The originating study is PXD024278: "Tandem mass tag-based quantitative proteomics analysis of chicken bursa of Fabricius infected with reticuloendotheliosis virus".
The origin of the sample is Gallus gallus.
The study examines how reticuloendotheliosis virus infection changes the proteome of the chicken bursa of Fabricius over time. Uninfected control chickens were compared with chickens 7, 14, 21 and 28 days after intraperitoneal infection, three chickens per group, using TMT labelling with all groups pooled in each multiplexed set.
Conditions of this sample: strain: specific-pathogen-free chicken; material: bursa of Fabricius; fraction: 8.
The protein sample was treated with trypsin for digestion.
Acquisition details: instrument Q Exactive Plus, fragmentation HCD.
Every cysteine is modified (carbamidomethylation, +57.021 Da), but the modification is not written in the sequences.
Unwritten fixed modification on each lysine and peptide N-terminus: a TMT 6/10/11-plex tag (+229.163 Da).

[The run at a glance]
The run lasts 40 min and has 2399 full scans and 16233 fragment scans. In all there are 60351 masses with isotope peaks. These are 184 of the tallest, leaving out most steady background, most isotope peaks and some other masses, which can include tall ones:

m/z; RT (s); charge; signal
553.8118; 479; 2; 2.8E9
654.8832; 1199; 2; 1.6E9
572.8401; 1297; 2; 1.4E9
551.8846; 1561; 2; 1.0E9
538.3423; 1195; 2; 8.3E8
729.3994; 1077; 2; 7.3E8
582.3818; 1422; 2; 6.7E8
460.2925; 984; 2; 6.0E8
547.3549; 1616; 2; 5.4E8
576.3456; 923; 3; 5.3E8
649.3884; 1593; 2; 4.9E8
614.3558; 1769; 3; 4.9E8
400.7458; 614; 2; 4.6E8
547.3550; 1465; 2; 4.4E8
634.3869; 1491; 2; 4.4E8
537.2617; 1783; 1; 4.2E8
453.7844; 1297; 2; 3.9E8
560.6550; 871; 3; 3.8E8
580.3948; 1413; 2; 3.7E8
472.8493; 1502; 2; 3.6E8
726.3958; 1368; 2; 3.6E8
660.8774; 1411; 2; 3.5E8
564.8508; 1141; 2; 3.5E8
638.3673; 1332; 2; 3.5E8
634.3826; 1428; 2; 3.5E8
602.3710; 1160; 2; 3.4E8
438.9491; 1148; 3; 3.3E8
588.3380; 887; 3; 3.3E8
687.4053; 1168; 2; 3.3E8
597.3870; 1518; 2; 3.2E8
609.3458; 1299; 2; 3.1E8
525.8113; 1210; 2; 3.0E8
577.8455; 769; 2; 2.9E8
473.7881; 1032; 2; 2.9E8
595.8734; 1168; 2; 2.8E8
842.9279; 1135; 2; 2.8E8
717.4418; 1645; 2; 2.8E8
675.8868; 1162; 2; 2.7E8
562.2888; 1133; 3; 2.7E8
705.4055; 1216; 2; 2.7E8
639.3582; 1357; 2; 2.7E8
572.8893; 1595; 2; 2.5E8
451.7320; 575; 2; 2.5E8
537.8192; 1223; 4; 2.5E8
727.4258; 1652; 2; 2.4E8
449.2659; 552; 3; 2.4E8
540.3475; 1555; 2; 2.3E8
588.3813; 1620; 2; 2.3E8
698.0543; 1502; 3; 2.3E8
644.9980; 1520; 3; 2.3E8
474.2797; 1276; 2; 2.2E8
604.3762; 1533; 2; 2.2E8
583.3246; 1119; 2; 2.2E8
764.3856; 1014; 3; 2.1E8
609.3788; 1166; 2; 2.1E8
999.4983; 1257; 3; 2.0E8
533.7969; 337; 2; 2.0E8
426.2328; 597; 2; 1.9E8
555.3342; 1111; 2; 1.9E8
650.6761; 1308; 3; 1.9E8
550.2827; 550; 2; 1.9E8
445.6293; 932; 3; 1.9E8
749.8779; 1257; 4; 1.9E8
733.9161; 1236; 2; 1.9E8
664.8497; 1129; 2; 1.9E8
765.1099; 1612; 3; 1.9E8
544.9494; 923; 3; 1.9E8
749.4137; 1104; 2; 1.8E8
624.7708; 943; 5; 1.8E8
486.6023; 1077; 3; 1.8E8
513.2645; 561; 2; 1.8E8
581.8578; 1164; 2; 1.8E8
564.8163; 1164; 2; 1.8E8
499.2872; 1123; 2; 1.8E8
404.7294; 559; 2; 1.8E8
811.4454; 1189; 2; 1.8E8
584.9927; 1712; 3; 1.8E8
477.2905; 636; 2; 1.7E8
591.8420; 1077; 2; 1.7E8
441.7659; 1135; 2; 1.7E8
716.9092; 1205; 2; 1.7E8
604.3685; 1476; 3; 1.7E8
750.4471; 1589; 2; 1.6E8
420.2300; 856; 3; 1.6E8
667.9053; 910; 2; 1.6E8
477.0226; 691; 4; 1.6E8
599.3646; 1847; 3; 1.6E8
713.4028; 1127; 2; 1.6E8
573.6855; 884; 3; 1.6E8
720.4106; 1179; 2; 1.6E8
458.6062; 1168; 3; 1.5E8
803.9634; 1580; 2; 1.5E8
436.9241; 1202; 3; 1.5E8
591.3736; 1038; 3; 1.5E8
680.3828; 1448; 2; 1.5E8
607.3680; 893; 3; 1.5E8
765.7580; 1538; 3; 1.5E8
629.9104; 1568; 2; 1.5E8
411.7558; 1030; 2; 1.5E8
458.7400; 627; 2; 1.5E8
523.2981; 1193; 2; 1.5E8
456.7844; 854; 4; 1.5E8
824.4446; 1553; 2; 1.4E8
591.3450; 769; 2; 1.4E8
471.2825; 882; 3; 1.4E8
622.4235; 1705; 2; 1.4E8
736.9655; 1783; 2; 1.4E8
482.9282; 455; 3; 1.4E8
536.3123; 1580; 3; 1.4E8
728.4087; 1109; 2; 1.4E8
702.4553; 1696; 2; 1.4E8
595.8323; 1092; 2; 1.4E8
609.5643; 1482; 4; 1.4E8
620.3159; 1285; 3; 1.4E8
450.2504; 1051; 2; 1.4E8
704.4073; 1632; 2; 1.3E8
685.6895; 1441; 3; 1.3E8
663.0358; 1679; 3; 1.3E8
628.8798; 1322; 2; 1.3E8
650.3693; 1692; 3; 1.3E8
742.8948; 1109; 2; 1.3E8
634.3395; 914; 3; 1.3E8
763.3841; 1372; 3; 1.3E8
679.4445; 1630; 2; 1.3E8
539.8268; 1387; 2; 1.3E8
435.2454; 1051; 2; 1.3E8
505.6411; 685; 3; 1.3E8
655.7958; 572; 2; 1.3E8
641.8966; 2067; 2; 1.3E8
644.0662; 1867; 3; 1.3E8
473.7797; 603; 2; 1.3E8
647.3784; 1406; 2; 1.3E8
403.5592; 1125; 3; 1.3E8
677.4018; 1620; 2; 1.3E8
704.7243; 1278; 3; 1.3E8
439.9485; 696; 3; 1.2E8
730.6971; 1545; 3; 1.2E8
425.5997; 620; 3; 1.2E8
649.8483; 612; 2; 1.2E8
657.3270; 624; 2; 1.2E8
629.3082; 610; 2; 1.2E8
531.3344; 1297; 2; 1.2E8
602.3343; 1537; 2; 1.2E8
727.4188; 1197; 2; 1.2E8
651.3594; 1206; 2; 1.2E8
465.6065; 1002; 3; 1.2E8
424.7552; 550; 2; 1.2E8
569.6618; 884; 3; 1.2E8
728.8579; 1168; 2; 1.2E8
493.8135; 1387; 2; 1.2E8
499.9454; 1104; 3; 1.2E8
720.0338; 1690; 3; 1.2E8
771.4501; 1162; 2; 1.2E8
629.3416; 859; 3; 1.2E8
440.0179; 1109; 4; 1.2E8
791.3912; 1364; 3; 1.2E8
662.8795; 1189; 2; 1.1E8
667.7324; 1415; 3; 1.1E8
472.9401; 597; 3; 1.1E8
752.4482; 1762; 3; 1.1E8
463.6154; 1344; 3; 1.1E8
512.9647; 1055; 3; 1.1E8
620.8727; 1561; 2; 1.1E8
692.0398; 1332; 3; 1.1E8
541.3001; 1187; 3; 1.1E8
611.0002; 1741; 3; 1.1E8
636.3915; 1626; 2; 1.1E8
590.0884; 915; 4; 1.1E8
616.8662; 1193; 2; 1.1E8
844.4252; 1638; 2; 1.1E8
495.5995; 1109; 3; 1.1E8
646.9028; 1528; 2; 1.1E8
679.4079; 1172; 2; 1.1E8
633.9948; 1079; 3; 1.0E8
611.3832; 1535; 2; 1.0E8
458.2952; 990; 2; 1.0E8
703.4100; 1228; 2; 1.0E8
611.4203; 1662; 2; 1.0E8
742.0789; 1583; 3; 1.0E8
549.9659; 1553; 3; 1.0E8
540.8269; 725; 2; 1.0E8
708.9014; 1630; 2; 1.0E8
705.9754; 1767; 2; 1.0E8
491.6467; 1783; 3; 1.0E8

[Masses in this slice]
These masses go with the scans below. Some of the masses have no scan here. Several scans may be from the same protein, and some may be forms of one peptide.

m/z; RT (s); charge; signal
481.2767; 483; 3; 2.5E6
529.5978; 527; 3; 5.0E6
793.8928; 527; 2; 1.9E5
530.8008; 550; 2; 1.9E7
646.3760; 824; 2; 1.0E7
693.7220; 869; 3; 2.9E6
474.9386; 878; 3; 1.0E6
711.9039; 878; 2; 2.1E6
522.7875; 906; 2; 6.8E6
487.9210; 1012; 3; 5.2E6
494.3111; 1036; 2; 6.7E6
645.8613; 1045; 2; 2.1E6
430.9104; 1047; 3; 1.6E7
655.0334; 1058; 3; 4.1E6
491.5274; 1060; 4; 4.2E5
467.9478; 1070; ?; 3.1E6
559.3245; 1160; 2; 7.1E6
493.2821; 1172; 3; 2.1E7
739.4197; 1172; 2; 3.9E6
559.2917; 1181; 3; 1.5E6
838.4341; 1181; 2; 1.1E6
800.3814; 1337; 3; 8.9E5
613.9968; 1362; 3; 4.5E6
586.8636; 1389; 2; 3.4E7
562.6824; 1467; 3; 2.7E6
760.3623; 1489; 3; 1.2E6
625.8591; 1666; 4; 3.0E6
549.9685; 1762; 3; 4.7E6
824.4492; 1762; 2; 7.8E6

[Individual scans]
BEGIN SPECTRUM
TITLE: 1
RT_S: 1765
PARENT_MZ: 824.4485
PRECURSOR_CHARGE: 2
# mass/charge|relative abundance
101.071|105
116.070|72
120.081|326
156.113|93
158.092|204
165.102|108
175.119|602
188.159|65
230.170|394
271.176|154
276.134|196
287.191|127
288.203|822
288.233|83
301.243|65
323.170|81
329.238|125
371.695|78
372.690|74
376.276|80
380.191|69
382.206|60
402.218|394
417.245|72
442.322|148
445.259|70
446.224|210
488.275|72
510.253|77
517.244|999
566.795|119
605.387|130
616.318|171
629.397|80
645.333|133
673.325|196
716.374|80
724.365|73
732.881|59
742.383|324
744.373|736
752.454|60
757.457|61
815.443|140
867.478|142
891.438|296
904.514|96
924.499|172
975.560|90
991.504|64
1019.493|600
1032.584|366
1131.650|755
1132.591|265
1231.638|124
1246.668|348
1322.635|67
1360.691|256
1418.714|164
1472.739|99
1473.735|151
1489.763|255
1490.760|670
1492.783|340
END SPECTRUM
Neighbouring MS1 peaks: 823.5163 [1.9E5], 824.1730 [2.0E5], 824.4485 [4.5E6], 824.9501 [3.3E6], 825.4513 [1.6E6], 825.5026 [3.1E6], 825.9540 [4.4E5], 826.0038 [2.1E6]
Top hit: GDDVGAFQLVELR, 99%
Protein: Sad1 and UNC84 domain containing 2 (SUN2, A0A8V0YMK5)
Fragment assignments: 101.071 imm Q; 120.081 imm F; 158.092 y1-NH3; 175.119 y1; 230.170 whole tag; 271.176 y2-NH3; 276.134 int(FQ); 287.191 b1; 288.203 y2; 402.218 b2; 417.245 y3; 517.244 b3; 616.318 b4; 629.397 y5; 716.374 a6; 744.373 b6; 757.457 y6; 815.443 p-H2O²⁺; 891.438 b7; 904.514 y7; 975.560 y8; 991.504 a8; 1019.493 b8; 1032.584 y9; 1131.650 y10; 1132.591 b9; 1231.638 b10; 1246.668 y11; 1360.691 b11

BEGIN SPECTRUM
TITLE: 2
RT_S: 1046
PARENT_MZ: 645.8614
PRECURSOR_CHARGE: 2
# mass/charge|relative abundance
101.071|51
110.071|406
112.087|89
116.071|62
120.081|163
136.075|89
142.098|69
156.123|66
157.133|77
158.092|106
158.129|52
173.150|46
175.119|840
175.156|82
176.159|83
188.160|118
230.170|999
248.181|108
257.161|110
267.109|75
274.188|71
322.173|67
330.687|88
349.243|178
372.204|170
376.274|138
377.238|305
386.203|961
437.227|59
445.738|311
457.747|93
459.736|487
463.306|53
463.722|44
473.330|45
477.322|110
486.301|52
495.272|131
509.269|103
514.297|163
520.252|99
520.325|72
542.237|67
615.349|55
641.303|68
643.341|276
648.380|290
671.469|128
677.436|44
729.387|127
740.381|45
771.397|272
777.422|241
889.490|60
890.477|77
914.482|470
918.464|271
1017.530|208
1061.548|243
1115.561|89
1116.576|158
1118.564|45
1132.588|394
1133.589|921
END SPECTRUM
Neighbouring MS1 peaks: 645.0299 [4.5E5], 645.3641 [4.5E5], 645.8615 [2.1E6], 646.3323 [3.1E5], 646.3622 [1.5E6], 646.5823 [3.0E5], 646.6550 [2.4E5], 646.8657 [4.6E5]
Top hit: FHEQFVVR, 99%
Protein: Fragile X messenger ribonucleoprotein 1 (FMR1, F1NF19)
Fragment assignments: 101.071 imm Q; 110.071 imm H; 112.087 imm R-NH3; 120.081 imm F; 158.092 y1-NH3; 175.119 y1; 230.170 whole tag; 257.161 y2-NH3; 267.109 int(HE); 274.188 y2; 349.243 a1; 377.238 b1; 386.203 b4²⁺; 457.747 y7²⁺; 459.736 b5²⁺; 486.301 a2; 509.269 b6²⁺; 514.297 b2; 520.325 y4; 542.237 int(HEQF); 615.349 a3; 643.341 b3; 648.380 y5; 771.397 b4; 777.422 y6; 914.482 y7; 918.464 b5; 1017.530 b6

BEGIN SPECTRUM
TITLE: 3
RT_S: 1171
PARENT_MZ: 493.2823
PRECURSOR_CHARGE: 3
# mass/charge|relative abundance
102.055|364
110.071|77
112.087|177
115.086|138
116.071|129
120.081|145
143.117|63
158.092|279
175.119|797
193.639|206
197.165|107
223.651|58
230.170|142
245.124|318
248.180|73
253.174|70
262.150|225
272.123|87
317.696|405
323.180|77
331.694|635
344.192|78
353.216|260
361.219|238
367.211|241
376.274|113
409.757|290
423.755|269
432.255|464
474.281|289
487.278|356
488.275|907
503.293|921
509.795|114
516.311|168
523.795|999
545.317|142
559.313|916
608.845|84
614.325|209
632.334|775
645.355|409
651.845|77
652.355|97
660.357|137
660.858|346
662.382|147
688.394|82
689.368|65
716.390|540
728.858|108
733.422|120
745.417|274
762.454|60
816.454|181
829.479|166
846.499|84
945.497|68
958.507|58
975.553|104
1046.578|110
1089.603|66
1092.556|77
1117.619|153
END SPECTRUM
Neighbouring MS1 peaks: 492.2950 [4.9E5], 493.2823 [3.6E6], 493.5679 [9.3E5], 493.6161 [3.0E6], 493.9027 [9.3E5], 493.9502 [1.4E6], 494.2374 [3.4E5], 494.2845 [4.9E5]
Top hit: RFEALEAAVSR, 99%
Protein: Sad1 and UNC84 domain containing 2 (SUN2, A0A8V0YMK5)
Fragment assignments: 102.055 imm E; 112.087 imm R-NH3; 120.081 imm F; 158.092 y1-NH3; 175.119 y1; 193.639 b1²⁺; 230.170 whole tag; 245.124 y2-NH3; 262.150 y2; 272.123 int(EAA); 323.180 b3-NH3²⁺; 331.694 b3²⁺; 344.192 y3-NH3; 361.219 y3; 367.211 b4²⁺; 423.755 b5²⁺; 432.255 y4; 487.278 p-H2O³⁺; 488.275 b6²⁺; 503.293 y5; 516.311 b2-NH3; 523.795 b7²⁺; 559.313 b8²⁺; 608.845 b9²⁺; 614.325 y6-H2O; 632.334 y6; 645.355 b3-NH3; 662.382 b3; 716.390 b4-NH3; 733.422 b4; 745.417 y7; 816.454 y8; 829.479 b5-NH3; 846.499 b5; 945.497 y9; 975.553 b6; 1046.578 b7; 1092.556 y10; 1117.619 b8

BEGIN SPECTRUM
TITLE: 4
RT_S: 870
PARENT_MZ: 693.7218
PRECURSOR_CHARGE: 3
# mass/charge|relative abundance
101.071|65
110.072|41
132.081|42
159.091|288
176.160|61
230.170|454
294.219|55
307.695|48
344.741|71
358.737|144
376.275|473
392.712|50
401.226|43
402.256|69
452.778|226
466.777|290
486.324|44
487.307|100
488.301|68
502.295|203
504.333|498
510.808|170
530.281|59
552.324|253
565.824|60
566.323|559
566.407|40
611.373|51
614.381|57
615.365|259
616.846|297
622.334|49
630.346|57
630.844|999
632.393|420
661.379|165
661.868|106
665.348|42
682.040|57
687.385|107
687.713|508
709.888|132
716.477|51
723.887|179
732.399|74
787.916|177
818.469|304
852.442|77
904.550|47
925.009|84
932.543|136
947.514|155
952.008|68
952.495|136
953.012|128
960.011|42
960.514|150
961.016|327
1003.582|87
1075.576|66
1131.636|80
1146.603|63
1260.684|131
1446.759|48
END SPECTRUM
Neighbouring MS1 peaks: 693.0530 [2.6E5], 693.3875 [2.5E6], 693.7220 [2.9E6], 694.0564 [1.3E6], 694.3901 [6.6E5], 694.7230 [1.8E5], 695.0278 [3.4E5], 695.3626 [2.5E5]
Top hit: KESEAQEWQQK isolated at M+1, 99%
Protein: Moesin (MSN, A0A1D5NYK7)
Fragment assignments: 101.071 imm Q; 159.091 imm W; 230.170 whole tag; 294.219 b1²⁺; 358.737 b2²⁺; 376.275 y1; 401.226 y4-NH3²⁺; 402.256 b3²⁺; 466.777 b4²⁺; 486.324 y2-H2O; 487.307 y2-NH3; 502.295 b5²⁺; 504.333 y2; 566.323 b6²⁺; 614.381 y3-H2O; 615.365 y3-NH3; 622.334 b7-NH3²⁺; 630.844 b7²⁺; 632.393 y3; 687.385 p-H2O³⁺; 687.713 p-NH3³⁺; 716.477 b2; 723.887 b8²⁺; 787.916 b9²⁺; 818.469 y4; 904.550 a4; 932.543 b4; 947.514 y5; 1003.582 b5; 1075.576 y6; 1131.636 b6; 1146.603 y7; 1260.684 b7; 1446.759 b8

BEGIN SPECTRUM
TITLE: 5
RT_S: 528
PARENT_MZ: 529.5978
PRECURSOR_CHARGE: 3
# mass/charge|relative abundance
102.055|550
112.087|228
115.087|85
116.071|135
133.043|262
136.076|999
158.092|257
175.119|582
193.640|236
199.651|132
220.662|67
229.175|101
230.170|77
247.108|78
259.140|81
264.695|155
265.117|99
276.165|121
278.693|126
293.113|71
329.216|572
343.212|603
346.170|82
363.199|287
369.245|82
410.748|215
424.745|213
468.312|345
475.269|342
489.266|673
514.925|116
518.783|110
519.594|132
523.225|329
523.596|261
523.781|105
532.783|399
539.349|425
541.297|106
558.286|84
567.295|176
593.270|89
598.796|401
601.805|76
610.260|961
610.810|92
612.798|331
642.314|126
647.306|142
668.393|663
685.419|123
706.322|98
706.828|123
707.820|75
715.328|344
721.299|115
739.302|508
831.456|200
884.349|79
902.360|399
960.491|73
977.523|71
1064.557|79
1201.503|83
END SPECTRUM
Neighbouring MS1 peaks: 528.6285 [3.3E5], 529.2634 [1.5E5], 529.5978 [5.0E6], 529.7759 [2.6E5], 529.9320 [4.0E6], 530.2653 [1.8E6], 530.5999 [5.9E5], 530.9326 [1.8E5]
Top hit: RVAEYESCSTR, 99%
Protein: Caspase-3 (CASP3, O93417)
Fragment assignments: 102.055 imm E; 112.087 imm R-NH3; 133.043 imm C(cam); 136.076 imm Y; 158.092 y1-NH3; 175.119 y1; 193.640 b1²⁺; 230.170 whole tag; 259.140 y2-NH3; 265.117 int(EY-CO); 276.165 y2; 278.693 b3²⁺; 293.113 int(EY); 343.212 b4²⁺; 346.170 y3-NH3; 363.199 y3; 424.745 b5²⁺; 468.312 b2-NH3; 489.266 b6²⁺; 523.225 y4; 523.596 p-H2O³⁺; 523.781 b7-H2O²⁺; 532.783 b7²⁺; 539.349 b3-NH3; 610.260 y5; 612.798 b8²⁺; 647.306 b9-H2O²⁺; 668.393 b4-NH3; 685.419 b4; 706.828 b10²⁺; 721.299 y6-H2O; 739.302 y6; 831.456 b5-NH3; 884.349 y7-H2O; 902.360 y7; 960.491 b6-NH3; 977.523 b6; 1064.557 b7; 1201.503 y10

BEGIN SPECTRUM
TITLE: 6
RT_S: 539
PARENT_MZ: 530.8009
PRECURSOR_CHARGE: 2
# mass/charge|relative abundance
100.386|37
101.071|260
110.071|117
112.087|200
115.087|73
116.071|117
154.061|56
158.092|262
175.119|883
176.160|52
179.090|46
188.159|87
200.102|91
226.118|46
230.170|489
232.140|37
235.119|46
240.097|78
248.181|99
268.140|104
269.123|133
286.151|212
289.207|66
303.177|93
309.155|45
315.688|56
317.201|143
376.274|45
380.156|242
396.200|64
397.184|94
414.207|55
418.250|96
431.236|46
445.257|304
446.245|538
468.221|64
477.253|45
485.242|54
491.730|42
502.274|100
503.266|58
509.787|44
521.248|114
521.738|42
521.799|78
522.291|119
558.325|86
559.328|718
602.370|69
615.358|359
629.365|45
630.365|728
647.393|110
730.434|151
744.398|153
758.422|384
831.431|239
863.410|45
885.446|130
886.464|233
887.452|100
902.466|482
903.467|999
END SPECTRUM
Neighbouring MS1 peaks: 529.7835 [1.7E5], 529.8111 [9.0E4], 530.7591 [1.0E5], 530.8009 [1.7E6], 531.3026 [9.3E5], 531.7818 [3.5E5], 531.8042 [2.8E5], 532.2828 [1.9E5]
Top hit: SELAQQR, 99%
Protein: Alanine--tRNA ligase (AARS2, A0A8V0Z700)
Fragment assignments: 101.071 imm Q; 112.087 imm R-NH3; 158.092 y1-NH3; 175.119 y1; 200.102 int(AQ); 230.170 whole tag; 286.151 y2-NH3; 289.207 a1; 303.177 y2; 317.201 b1; 414.207 y3-NH3; 418.250 a2; 431.236 y3; 446.245 b2; 485.242 y4-NH3; 502.274 y4; 521.799 p-H2O²⁺; 522.291 p-NH3²⁺; 559.328 b3; 602.370 a4; 615.358 y5; 630.365 b4; 730.434 a5; 744.398 y6; 758.422 b5

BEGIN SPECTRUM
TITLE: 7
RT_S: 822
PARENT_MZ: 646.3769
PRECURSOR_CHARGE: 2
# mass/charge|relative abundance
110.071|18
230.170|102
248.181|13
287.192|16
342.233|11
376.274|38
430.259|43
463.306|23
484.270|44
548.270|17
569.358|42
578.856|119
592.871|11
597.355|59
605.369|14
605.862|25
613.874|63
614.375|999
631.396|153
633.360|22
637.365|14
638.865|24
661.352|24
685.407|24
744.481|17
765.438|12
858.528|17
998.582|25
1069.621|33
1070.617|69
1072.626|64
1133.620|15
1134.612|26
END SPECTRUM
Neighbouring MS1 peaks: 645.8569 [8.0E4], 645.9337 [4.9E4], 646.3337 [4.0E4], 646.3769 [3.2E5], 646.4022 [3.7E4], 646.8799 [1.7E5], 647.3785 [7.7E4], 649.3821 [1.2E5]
Top hit: GM(+15.99)NLPASK, 99%
Protein: Caspase-3 (CASP3, O93417)
Fragment assignments: 230.170 whole tag; 287.192 b1; 376.274 y1; 463.306 y2; 484.270 b3-CH4SO; 548.270 b3; 597.355 b4-CH4SO; 614.375 y4-NH3; 631.396 y4; 633.360 a4; 637.365 p-H2O²⁺; 661.352 b4; 744.481 y5; 858.528 y6

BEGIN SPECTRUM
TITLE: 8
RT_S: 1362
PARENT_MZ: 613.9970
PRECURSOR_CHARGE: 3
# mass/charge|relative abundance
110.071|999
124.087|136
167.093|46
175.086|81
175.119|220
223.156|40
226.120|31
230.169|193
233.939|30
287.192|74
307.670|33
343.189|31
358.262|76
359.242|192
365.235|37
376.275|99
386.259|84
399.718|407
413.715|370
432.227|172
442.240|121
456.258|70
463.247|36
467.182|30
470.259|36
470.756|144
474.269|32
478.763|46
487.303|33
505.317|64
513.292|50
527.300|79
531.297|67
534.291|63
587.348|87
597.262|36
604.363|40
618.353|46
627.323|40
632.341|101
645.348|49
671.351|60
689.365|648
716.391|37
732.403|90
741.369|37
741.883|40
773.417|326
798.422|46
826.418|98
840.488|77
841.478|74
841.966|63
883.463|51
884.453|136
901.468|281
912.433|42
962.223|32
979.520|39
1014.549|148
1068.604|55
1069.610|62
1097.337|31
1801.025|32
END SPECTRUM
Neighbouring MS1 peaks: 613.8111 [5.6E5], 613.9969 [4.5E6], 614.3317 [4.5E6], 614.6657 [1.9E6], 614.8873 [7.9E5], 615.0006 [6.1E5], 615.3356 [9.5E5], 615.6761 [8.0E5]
Top hit: SDVTGHLQGELDALR, 99%
Protein: Sad1 and UNC84 domain containing 2 (SUN2, A0A8V0YMK5)
Fragment assignments: 110.071 imm H; 175.119 y1; 230.169 whole tag; 359.242 y3; 413.715 b6²⁺; 432.227 b2; 442.240 y8-H2O²⁺; 456.258 y4-H2O; 470.259 b7²⁺; 474.269 y4; 513.292 b3-H2O; 531.297 b3; 534.291 b8²⁺; 587.348 y5; 627.323 b10²⁺; 632.341 b4; 671.351 b5-H2O; 689.365 b5; 716.391 y6; 741.369 b12²⁺; 773.417 y7; 826.418 b6; 883.463 y8-H2O; 884.453 y8-NH3; 901.468 y8; 1014.549 y9

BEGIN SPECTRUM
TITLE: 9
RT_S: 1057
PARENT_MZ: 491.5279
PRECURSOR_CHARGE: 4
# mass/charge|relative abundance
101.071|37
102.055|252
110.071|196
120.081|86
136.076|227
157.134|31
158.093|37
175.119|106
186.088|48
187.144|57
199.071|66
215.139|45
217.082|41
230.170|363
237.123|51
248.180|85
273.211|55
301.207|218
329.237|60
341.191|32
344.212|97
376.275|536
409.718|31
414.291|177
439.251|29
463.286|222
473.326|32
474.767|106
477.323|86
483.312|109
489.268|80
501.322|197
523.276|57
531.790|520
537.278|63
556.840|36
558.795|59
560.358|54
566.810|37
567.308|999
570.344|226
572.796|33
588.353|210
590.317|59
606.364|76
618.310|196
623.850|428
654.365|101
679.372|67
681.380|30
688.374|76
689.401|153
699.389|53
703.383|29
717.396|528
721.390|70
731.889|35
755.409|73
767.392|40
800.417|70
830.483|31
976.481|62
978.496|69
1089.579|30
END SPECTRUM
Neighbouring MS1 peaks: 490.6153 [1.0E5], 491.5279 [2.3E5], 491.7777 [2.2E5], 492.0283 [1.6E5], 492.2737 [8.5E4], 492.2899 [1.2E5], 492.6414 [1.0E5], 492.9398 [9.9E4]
Top hit: ALSSELANARDETK, 99%
Protein: Moesin (MSN, A0A1D5NYK7)
Fragment assignments: 102.055 imm E; 158.093 int(AN-CO); 186.088 int(AN); 199.071 int(SE-H2O); 217.082 int(SE); 230.170 whole tag; 273.211 a1; 301.207 b1; 376.275 y1; 414.291 b2; 439.251 y5²⁺; 473.326 a3; 474.767 y6²⁺; 477.323 y2; 483.312 b3-H2O; 501.322 b3; 523.276 y7-NH3²⁺; 531.790 y7²⁺; 558.795 y8-NH3²⁺; 560.358 a4; 567.308 y8²⁺; 570.344 b4-H2O; 588.353 b4; 606.364 y3; 623.850 y9²⁺; 679.372 b11²⁺; 688.374 y10²⁺; 689.401 a5; 699.389 b5-H2O; 703.383 y4-H2O; 717.396 b5; 721.390 y4; 731.889 y11²⁺; 830.483 b6

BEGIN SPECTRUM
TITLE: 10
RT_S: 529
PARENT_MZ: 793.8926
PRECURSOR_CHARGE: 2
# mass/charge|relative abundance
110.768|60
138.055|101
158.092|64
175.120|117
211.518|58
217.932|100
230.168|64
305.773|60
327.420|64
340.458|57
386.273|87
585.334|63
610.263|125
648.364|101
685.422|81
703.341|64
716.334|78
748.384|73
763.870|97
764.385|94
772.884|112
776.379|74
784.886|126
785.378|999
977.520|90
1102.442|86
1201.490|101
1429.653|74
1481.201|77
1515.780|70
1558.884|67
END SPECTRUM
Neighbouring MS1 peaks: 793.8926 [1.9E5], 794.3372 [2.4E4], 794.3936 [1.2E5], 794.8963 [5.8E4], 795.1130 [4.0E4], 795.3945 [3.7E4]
The same neutral mass as scan 5, in a different charge state and at about the same time. Shared peaks include that scan's b4, b6, y1 and y5.
Top hit: RVAEYESCSTR, 98%
Protein: Caspase-3 (CASP3, O93417)
Fragment assignments: 158.092 y1-NH3; 175.120 y1; 386.273 b1; 610.263 y5; 685.422 b4; 784.886 p-H2O²⁺; 785.378 p-NH3²⁺; 977.520 b6; 1102.442 y9

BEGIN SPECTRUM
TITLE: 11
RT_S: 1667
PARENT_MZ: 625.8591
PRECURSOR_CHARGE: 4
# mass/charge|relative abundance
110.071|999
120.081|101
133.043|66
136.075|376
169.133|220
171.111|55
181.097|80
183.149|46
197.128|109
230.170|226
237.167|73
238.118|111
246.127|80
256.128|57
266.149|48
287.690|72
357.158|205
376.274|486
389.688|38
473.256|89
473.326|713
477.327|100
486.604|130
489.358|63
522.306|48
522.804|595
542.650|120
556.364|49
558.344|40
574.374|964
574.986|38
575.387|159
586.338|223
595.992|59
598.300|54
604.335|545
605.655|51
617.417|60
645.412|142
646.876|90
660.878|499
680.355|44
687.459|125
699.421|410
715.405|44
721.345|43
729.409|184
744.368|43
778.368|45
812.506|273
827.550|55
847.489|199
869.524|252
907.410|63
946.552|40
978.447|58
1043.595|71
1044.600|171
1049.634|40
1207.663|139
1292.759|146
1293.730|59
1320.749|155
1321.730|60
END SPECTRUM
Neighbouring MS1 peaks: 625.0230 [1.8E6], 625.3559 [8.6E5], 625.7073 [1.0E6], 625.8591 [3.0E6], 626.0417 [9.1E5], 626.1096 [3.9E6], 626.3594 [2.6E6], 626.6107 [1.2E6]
Top hit: RPVIFSDYIHPVCLPTK, 99%
Protein: Prothrombin (F2, A0A8V0ZY87)
Fragment assignments: 110.071 imm H; 120.081 imm F; 133.043 imm C(cam); 136.075 imm Y; 169.133 int(PV-CO); 197.128 int(PV); 230.170 whole tag; 287.690 y3²⁺; 357.158 int(PVC); 376.274 y1; 477.327 y2; 486.604 b10³⁺; 522.306 y7²⁺; 522.804 b7²⁺; 556.364 y3-H2O; 574.374 y3; 604.335 b8²⁺; 660.878 b9²⁺; 687.459 y4; 729.409 b10²⁺; 847.489 y5; 946.552 y6; 1044.600 b7; 1207.663 b8; 1292.759 a9; 1320.749 b9
Further peaks fit a co-eluting peptide: DQLLLGPTYATPK, 3+, precursor 625.70. Ions: 473.256 b2; 473.326 y2; 586.338 b3; 645.412 y4; 699.421 b4; 812.506 b5; 869.524 b6

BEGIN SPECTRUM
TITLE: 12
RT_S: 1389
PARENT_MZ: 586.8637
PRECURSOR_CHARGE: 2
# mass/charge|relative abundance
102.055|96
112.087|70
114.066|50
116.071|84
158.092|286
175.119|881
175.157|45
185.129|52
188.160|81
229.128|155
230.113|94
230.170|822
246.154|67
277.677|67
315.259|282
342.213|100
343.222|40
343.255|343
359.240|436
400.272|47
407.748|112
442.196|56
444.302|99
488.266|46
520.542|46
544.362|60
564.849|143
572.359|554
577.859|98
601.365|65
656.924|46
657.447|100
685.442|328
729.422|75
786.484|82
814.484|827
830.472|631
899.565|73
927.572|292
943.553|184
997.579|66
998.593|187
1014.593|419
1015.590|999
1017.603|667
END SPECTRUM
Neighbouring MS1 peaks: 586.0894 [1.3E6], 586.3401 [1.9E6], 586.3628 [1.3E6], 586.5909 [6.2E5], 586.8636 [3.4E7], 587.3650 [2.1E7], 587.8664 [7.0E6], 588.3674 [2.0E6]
Top hit: ITQLELAR, 99%
Protein: Moesin (MSN, A0A1D5NYK7)
Fragment assignments: 102.055 imm E; 112.087 imm R-NH3; 158.092 y1-NH3; 175.119 y1; 185.129 int(LA); 229.128 y2-NH3; 230.113 int(TQ); 230.170 whole tag; 246.154 y2; 315.259 a1; 342.213 y3-NH3; 343.255 b1; 359.240 y3; 444.302 b2; 544.362 a3; 572.359 b3; 577.859 p-H2O²⁺; 601.365 y5; 657.447 a4; 685.442 b4; 729.422 y6; 814.484 b5; 830.472 y7; 927.572 b6; 998.593 b7

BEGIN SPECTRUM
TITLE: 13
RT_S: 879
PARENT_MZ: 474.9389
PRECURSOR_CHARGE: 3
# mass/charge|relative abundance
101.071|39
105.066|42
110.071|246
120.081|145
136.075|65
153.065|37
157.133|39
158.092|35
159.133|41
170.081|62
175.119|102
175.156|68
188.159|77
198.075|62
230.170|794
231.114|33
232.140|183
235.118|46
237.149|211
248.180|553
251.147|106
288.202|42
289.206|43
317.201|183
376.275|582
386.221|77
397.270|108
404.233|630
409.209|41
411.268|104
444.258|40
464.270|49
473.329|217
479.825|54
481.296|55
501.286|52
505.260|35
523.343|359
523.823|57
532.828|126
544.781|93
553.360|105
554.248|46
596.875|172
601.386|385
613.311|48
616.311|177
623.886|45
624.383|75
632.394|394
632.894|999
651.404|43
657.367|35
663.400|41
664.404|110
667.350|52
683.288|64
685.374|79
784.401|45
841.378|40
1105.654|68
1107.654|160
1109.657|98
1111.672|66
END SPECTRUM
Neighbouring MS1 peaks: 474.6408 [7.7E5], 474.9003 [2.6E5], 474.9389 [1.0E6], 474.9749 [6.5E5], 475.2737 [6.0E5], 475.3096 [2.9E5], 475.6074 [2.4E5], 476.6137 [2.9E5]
Top hit: SSPPSSQFK, 99%
Protein: Arginyl-tRNA--protein transferase 1 (ATE1, A0A8V0XB35)
Fragment assignments: 101.071 imm Q; 120.081 imm F; 230.170 whole tag; 289.206 a1; 317.201 b1; 376.275 y1; 386.221 b2-H2O; 404.233 b2; 501.286 b3; 523.343 y2; 651.404 y3; 685.374 b5

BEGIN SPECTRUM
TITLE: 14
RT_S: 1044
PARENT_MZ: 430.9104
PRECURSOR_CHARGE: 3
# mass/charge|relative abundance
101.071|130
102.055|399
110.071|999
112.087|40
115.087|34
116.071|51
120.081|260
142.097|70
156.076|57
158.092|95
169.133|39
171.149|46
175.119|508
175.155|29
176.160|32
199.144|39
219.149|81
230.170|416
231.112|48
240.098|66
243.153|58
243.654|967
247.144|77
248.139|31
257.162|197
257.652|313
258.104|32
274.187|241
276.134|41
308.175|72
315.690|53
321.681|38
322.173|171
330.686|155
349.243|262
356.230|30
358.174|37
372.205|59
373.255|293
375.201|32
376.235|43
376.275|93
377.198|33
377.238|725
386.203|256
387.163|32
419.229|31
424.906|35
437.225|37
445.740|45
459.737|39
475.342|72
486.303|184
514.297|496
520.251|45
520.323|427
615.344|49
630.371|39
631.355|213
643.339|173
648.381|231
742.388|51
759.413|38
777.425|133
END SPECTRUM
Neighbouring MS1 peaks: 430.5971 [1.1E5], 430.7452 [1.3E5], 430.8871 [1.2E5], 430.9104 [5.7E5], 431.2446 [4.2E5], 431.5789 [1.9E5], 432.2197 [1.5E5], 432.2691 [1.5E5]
Same neutral mass as scan 2, in a different charge state and at about the same time. Recurring here: scan 2's b3, b4²⁺, b5²⁺, y1, y2, y4, y5 and y6.
Top hit: FHEQFVVR, 99%
Protein: Fragile X messenger ribonucleoprotein 1 (FMR1, F1NF19)
Fragment assignments: 101.071 imm Q; 102.055 imm E; 110.071 imm H; 112.087 imm R-NH3; 120.081 imm F; 158.092 y1-NH3; 171.149 int(VV-CO); 175.119 y1; 199.144 int(VV); 219.149 int(FV-CO); 230.170 whole tag; 247.144 int(FV); 248.139 int(QF-CO); 257.162 y2-NH3; 257.652 b2²⁺; 274.187 y2; 276.134 int(QF); 322.173 b3²⁺; 349.243 a1; 356.230 y3-NH3; 373.255 y3; 375.201 int(QFV); 377.198 b4-H2O²⁺; 377.238 b1; 386.203 b4²⁺; 424.906 p-H2O³⁺; 459.737 b5²⁺; 486.303 a2; 514.297 b2; 520.323 y4; 615.344 a3; 631.355 y5-NH3; 643.339 b3; 648.381 y5; 759.413 y6-H2O; 777.425 y6

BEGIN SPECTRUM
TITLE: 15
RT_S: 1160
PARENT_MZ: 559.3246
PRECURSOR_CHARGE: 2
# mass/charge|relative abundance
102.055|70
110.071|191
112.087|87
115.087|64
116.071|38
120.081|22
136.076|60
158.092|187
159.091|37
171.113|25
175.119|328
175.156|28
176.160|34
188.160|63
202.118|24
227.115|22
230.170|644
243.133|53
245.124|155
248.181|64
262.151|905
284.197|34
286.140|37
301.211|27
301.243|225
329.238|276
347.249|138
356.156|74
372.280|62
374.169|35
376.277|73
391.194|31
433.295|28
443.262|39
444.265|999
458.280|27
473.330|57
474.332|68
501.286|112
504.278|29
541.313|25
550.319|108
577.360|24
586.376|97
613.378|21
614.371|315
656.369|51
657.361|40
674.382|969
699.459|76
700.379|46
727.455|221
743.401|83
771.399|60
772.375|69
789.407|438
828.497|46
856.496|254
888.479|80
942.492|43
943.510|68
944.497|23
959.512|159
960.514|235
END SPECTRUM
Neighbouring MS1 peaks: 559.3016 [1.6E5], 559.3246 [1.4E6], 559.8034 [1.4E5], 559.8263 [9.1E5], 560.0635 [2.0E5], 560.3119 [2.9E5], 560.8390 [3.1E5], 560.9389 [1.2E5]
Top hit: VN(+0.98)GLLESR, 99%
Protein: Sad1 and UNC84 domain containing 2 (SUN2, A0A8V0YMK5)
Fragment assignments: 102.055 imm E; 112.087 imm R-NH3; 158.092 y1-NH3; 171.113 int(GL); 175.119 y1; 230.170 whole tag; 243.133 int(LE); 245.124 y2-NH3; 262.151 y2; 284.197 int(GLL); 286.140 int(N(+0.98)GL); 301.243 a1; 329.238 b1; 374.169 y3-NH3; 391.194 y3; 444.265 b2; 501.286 b3; 504.278 y4; 550.319 p-H2O²⁺; 586.376 a4; 614.371 b4; 656.369 y6-H2O; 657.361 y6-NH3; 674.382 y6; 699.459 a5; 727.455 b5; 771.399 y7-H2O; 772.375 y7-NH3; 789.407 y7; 828.497 a6; 856.496 b6

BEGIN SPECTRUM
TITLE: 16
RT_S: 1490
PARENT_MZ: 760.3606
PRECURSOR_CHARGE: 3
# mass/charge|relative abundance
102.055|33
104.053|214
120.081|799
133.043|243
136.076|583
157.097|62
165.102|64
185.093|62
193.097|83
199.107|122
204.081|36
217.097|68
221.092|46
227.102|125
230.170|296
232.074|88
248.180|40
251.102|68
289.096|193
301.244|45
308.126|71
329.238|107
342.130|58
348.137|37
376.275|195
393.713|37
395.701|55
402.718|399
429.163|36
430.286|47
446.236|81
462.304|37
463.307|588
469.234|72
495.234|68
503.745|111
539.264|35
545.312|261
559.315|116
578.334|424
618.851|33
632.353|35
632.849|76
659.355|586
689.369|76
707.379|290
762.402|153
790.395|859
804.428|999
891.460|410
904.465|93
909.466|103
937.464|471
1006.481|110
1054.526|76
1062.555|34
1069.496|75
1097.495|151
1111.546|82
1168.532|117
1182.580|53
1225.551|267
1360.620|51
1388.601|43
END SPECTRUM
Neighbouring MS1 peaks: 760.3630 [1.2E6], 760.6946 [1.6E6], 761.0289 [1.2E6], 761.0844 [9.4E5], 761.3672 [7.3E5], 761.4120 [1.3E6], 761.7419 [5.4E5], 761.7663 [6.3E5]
Top hit: VTDNMFCAGYSPEDSK, 99%
Protein: Prothrombin (F2, A0A8V0ZY87)
Fragment assignments: 102.055 imm E; 104.053 imm M; 120.081 imm F; 133.043 imm C(cam); 136.076 imm Y; 157.097 int(SP-CO); 185.093 int(SP); 193.097 int(GY-CO); 199.107 int(PE-CO); 204.081 int(CA-CO); 221.092 int(GY); 227.102 int(PE); 230.170 whole tag; 232.074 int(CA); 251.102 int(YS); 289.096 int(CAG); 301.244 a1; 308.126 int(GYS); 329.238 b1; 342.130 int(PED); 376.275 y1; 393.713 y5-H2O²⁺; 402.718 y5²⁺; 429.163 int(SPED); 430.286 b2; 446.236 y6²⁺; 463.307 y2; 545.312 b3; 578.334 y3; 659.355 b4; 689.369 y4-H2O; 707.379 y4; 762.402 a5; 790.395 b5; 804.428 y5; 891.460 y6; 909.466 a6; 937.464 b6; 1054.526 y7; 1069.496 a7; 1097.495 b7; 1111.546 y8; 1168.532 b8; 1182.580 y9; 1225.551 b9

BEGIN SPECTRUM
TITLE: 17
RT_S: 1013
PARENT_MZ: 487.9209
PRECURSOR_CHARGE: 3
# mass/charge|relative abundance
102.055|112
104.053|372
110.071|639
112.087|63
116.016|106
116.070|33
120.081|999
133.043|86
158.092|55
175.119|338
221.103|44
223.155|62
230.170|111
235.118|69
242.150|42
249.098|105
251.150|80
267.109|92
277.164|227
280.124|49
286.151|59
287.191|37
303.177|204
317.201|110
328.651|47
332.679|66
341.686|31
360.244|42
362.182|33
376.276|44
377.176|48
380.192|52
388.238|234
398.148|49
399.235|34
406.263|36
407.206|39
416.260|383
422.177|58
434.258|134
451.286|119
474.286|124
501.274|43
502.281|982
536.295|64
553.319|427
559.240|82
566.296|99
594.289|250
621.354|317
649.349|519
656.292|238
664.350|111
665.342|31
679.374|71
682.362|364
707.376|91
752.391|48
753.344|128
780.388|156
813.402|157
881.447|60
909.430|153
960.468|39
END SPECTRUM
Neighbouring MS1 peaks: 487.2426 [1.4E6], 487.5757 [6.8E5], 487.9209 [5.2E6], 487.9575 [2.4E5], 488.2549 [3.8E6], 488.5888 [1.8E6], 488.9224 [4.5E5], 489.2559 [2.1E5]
Top hit: SANFMEHLQR, 99%
Protein: E3 ubiquitin-protein ligase RNF114 (RCJMB04_3f23, Q5ZM24)
Fragment assignments: 102.055 imm E; 104.053 imm M; 110.071 imm H; 112.087 imm R-NH3; 120.081 imm F; 158.092 y1-NH3; 175.119 y1; 223.155 int(HL-CO); 230.170 whole tag; 242.150 int(LQ); 249.098 int(EH-H2O); 251.150 int(HL); 267.109 int(EH); 277.164 y4²⁺; 286.151 y2-NH3; 303.177 y2; 317.201 b1; 332.679 y5-H2O²⁺; 341.686 y5²⁺; 360.244 a2; 362.182 int(EHL-H2O); 380.192 int(EHL); 388.238 b2; 398.148 int(MEH); 399.235 y3-NH3; 407.206 y6²⁺; 416.260 y3; 474.286 a3; 502.281 b3; 536.295 y4-NH3; 553.319 y4; 621.354 a4; 649.349 b4; 664.350 y5-H2O; 682.362 y5; 752.391 a5; 780.388 b5; 813.402 y6; 909.430 b6; 960.468 y7
Further peaks fit a co-eluting peptide: GFCLPPHCSR, 3+, precursor 487.24. Ions: 422.177 y3; 434.258 b2; 559.240 y4; 594.289 b3; 656.292 y5; 707.376 b4; 753.344 y6

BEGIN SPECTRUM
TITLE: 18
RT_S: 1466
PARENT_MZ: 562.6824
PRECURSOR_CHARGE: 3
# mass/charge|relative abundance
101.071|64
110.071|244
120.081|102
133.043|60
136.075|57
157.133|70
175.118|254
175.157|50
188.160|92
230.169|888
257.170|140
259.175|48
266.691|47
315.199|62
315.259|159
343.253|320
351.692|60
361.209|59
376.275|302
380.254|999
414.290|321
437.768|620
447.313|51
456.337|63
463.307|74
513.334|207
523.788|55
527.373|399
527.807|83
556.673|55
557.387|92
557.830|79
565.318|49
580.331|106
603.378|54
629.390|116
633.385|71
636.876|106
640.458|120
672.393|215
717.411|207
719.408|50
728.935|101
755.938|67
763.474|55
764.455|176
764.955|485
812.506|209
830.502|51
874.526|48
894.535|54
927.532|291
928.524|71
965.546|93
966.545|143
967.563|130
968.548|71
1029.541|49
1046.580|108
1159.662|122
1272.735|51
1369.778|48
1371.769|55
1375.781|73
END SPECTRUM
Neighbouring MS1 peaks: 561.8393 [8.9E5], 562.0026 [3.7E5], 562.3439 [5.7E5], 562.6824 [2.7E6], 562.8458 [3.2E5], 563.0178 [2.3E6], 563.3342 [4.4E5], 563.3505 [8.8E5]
Top hit: LAIIGDDINKR, 99%
Protein: Bcl-2 homologous antagonist/killer (BAK1, A0A8V1AH37)
Fragment assignments: 175.118 y1; 230.169 whole tag; 266.691 y2²⁺; 315.199 y3-NH3²⁺; 315.259 a1; 343.253 b1; 380.254 y4²⁺; 414.290 b2; 437.768 y5²⁺; 523.788 y7²⁺; 527.373 b3; 556.673 p-H2O³⁺; 580.331 y8²⁺; 629.390 y3-NH3; 636.876 y9²⁺; 640.458 b4; 672.393 y10²⁺; 812.506 b6; 874.526 y5; 927.532 b7; 1029.541 y7-NH3; 1046.580 y7; 1159.662 y8; 1272.735 y9

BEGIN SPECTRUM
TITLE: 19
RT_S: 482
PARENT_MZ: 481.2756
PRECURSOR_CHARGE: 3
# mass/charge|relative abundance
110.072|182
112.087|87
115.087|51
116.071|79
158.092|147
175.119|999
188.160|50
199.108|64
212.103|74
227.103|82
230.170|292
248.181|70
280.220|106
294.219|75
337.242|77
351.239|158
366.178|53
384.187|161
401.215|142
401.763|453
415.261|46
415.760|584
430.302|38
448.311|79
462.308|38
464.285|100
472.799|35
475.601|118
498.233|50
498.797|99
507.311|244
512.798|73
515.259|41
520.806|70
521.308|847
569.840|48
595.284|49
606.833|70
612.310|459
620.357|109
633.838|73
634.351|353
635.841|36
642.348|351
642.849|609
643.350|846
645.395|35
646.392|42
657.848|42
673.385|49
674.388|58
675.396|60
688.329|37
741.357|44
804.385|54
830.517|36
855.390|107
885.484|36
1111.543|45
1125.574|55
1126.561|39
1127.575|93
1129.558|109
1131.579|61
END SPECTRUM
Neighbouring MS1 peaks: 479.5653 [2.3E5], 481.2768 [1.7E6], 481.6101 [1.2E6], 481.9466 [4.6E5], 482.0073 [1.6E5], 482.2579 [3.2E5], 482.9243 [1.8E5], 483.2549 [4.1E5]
Top hit: KNEPNPER, 99%
Protein: Beta-1,4-galactosyltransferase (CKI, Q92074)
Fragment assignments: 112.087 imm R-NH3; 158.092 y1-NH3; 175.119 y1; 199.108 int(EP-CO); 212.103 int(PN); 227.103 int(EP); 230.170 whole tag; 294.219 b1²⁺; 351.239 b2²⁺; 384.187 y3-NH3; 401.215 y3; 415.760 b3²⁺; 464.285 b4²⁺; 475.601 p-NH3³⁺; 498.233 y4-NH3; 512.798 b5-NH3²⁺; 515.259 y4; 521.308 b5²⁺; 569.840 b6²⁺; 595.284 y5-NH3; 612.310 y5; 634.351 b7²⁺; 741.357 y6; 830.517 b3; 855.390 y7

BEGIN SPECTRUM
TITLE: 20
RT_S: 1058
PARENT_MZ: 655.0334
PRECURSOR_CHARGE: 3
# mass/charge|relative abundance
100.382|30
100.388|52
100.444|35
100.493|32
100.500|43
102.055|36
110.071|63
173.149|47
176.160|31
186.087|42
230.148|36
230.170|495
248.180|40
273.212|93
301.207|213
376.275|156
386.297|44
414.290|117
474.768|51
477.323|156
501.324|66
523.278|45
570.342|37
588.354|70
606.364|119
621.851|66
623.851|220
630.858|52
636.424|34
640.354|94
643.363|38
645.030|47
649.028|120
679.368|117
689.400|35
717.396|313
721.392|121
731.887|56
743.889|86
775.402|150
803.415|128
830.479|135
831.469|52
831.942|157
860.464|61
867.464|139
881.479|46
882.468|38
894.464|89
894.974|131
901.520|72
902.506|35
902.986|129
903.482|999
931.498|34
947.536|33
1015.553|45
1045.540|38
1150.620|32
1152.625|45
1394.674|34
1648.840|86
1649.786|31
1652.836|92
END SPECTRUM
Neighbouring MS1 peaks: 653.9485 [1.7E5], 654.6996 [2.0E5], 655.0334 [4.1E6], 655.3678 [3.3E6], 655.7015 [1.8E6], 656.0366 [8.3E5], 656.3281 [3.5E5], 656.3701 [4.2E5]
Same neutral mass as scan 9, at another charge and at about the same time. Shared peaks include that scan's b11²⁺, y1, y2, y3, y4, y6²⁺, y9²⁺ and y11²⁺.
Top hit: ALSSELANARDETK, 99%
Protein: Moesin (MSN, A0A1D5NYK7)
Fragment assignments: 102.055 imm E; 186.087 int(AN); 230.170 whole tag; 273.212 a1; 301.207 b1; 376.275 y1; 386.297 a2; 414.290 b2; 474.768 y6²⁺; 477.323 y2; 501.324 b3; 523.278 y7-NH3²⁺; 570.342 b4-H2O; 588.354 b4; 606.364 y3; 621.851 b10²⁺; 623.851 y9²⁺; 649.028 p-H2O³⁺; 679.368 b11²⁺; 689.400 a5; 717.396 b5; 721.392 y4; 731.887 y11²⁺; 743.889 b12²⁺; 775.402 y12²⁺; 830.479 b6; 831.942 y13²⁺; 860.464 y5-NH3; 901.520 b7; 931.498 y6-NH3; 1015.553 b8; 1045.540 y7-NH3

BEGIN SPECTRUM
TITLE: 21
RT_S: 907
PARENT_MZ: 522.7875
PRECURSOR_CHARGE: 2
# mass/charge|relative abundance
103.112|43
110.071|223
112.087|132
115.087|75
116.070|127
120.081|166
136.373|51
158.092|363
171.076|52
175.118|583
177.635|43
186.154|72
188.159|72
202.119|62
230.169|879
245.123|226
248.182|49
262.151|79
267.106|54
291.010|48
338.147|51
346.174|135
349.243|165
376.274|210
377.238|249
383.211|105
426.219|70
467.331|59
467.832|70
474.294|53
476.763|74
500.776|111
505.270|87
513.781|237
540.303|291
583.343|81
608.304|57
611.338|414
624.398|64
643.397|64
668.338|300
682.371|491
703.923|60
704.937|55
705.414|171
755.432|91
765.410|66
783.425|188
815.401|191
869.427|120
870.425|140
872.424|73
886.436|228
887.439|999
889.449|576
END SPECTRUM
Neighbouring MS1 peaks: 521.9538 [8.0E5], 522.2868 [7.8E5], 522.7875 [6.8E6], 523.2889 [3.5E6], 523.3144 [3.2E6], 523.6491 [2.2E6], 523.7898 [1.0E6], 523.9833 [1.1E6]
Top hit: FYAATSR, 98%
Protein: Ceramide synthase 2 (CERS2, A0A8V1AL62)
Fragment assignments: 112.087 imm R-NH3; 120.081 imm F; 158.092 y1-NH3; 175.118 y1; 230.169 whole tag; 245.123 y2-NH3; 262.151 y2; 346.174 y3-NH3; 349.243 a1; 377.238 b1; 505.270 y5; 513.781 p-H2O²⁺; 540.303 b2; 583.343 a3; 611.338 b3; 668.338 y6; 682.371 b4; 755.432 a5; 765.410 b5-H2O; 783.425 b5

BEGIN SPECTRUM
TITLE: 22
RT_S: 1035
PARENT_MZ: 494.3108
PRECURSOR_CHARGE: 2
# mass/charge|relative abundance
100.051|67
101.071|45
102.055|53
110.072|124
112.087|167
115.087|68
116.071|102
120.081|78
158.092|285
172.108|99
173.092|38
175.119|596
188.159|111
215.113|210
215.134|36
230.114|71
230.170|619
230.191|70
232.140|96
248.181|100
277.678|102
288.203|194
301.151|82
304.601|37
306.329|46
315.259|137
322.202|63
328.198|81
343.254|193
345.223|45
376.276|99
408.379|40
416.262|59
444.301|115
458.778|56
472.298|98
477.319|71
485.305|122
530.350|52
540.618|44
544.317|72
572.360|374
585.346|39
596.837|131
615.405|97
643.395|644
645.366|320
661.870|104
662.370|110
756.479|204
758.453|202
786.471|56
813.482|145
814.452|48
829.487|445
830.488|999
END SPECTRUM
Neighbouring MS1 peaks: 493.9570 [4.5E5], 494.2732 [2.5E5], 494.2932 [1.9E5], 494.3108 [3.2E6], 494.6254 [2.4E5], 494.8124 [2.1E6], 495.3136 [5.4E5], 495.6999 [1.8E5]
Top hit: LTQALGR, 99%
Protein: Golgi associated, gamma adaptin ear containing, ARF binding protein 2 (GGA2, A0A8V0Z1L8)
Fragment assignments: 101.071 imm Q; 112.087 imm R-NH3; 158.092 y1-NH3; 175.119 y1; 215.113 y2-NH3; 230.114 int(TQ); 230.170 whole tag; 232.140 y2; 301.151 int(TQA); 315.259 a1; 328.198 y3-NH3; 343.254 b1; 345.223 y3; 416.262 y4; 444.301 b2; 485.305 p-H2O²⁺; 544.317 y5; 572.360 b3; 615.405 a4; 643.395 b4; 645.366 y6; 756.479 b5

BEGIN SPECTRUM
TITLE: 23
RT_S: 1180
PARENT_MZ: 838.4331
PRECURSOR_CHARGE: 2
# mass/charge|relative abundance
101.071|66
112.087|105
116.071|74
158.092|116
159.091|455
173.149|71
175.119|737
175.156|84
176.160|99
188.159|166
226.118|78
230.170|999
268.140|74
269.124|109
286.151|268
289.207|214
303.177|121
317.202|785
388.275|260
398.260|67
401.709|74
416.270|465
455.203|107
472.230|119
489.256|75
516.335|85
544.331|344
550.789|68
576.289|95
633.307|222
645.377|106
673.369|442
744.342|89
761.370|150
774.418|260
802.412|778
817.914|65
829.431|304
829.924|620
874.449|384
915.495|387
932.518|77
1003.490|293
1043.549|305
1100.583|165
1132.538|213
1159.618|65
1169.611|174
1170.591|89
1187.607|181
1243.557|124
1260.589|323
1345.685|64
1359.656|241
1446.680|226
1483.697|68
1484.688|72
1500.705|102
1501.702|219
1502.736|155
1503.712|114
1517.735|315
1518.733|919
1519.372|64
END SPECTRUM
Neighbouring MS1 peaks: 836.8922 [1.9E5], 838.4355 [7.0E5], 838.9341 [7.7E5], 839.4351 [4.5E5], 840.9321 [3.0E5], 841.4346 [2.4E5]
Top hit: SVQEELQGSWQR, 99%
Protein: Sad1 and UNC84 domain containing 2 (SUN2, A0A8V0YMK5)
Fragment assignments: 101.071 imm Q; 112.087 imm R-NH3; 158.092 y1-NH3; 159.091 imm W; 175.119 y1; 230.170 whole tag; 286.151 y2-NH3; 289.207 a1; 303.177 y2; 317.202 b1; 388.275 a2; 398.260 b2-H2O; 416.270 b2; 472.230 y3-NH3; 489.256 y3; 516.335 a3; 544.331 b3; 576.289 y4; 633.307 y5; 645.377 a4; 673.369 b4; 744.342 y6-NH3; 761.370 y6; 774.418 a5; 802.412 b5; 829.431 p-H2O²⁺; 829.924 p-NH3²⁺; 874.449 y7; 915.495 b6; 1003.490 y8; 1043.549 b7; 1100.583 b8; 1132.538 y9; 1159.618 a9; 1169.611 b9-H2O; 1170.591 b9-NH3; 1187.607 b9; 1243.557 y10-NH3; 1260.589 y10; 1359.656 y11

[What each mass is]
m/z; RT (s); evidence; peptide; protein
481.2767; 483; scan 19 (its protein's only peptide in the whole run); KNEPNPER; CKI (rests on one peptide)
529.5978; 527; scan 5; RVAEYESCSTR; CASP3
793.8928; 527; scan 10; RVAEYESCSTR; CASP3
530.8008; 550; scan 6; SELAQQR; AARS2
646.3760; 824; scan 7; GM(+15.99)NLPASK; CASP3
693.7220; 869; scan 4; KESEAQEWQQK isolated at M+1; MSN
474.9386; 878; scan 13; SSPPSSQFK; ATE1
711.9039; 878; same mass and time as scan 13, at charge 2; SSPPSSQFK; ATE1
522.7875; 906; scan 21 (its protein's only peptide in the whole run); FYAATSR; CERS2 (rests on one peptide)
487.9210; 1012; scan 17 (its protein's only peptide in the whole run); SANFMEHLQR; E3 ubiquitin-protein ligase RNF114 (Q5ZM24) (rests on one peptide)
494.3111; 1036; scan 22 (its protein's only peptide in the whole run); LTQALGR; GGA2 (rests on one peptide)
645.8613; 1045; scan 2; FHEQFVVR; FMR1
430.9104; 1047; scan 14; FHEQFVVR; FMR1
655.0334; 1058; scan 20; ALSSELANARDETK; MSN
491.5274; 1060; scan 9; ALSSELANARDETK; MSN
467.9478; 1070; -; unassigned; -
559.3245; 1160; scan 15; VN(+0.98)GLLESR; SUN2
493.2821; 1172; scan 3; RFEALEAAVSR; SUN2
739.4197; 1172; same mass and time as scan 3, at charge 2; RFEALEAAVSR; SUN2
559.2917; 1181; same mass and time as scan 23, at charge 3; SVQEELQGSWQR; SUN2
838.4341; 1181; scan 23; SVQEELQGSWQR; SUN2
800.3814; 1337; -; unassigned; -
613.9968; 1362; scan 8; SDVTGHLQGELDALR; SUN2
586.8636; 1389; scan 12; ITQLELAR; MSN
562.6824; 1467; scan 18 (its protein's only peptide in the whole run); LAIIGDDINKR; BAK1 (rests on one peptide)
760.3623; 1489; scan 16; VTDNMFCAGYSPEDSK; Prothrombin (A0A8V0ZY87)
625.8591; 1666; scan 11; RPVIFSDYIHPVCLPTK; Prothrombin (A0A8V0ZY87)
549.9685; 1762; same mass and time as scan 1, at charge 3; GDDVGAFQLVELR; SUN2
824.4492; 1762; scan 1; GDDVGAFQLVELR; SUN2

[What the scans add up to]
- Scans 1, 3, 8, 15 and 23: 5 peptides of Sad1 and UNC84 domain containing 2 (SUN2, A0A8V0YMK5). These scans cover residues 111-118, 283-293, 330-344, 379-390 and 662-674 of its 698 residues.
- Scans 4, 9, 12 and 20: 3 peptides of Moesin (MSN, A0A1D5NYK7). These scans cover residues 428-435, 438-448 and 527-540 of its 580 residues.
- Scans 5, 7 and 10: 2 peptides of Caspase-3 (CASP3, O93417). These scans cover residues 26-33 and 249-259 of its 283 residues.
- Scans 11 and 16: 2 peptides of Prothrombin (F2, A0A8V0ZY87). These scans cover residues 494-510 and 567-582 of its 644 residues.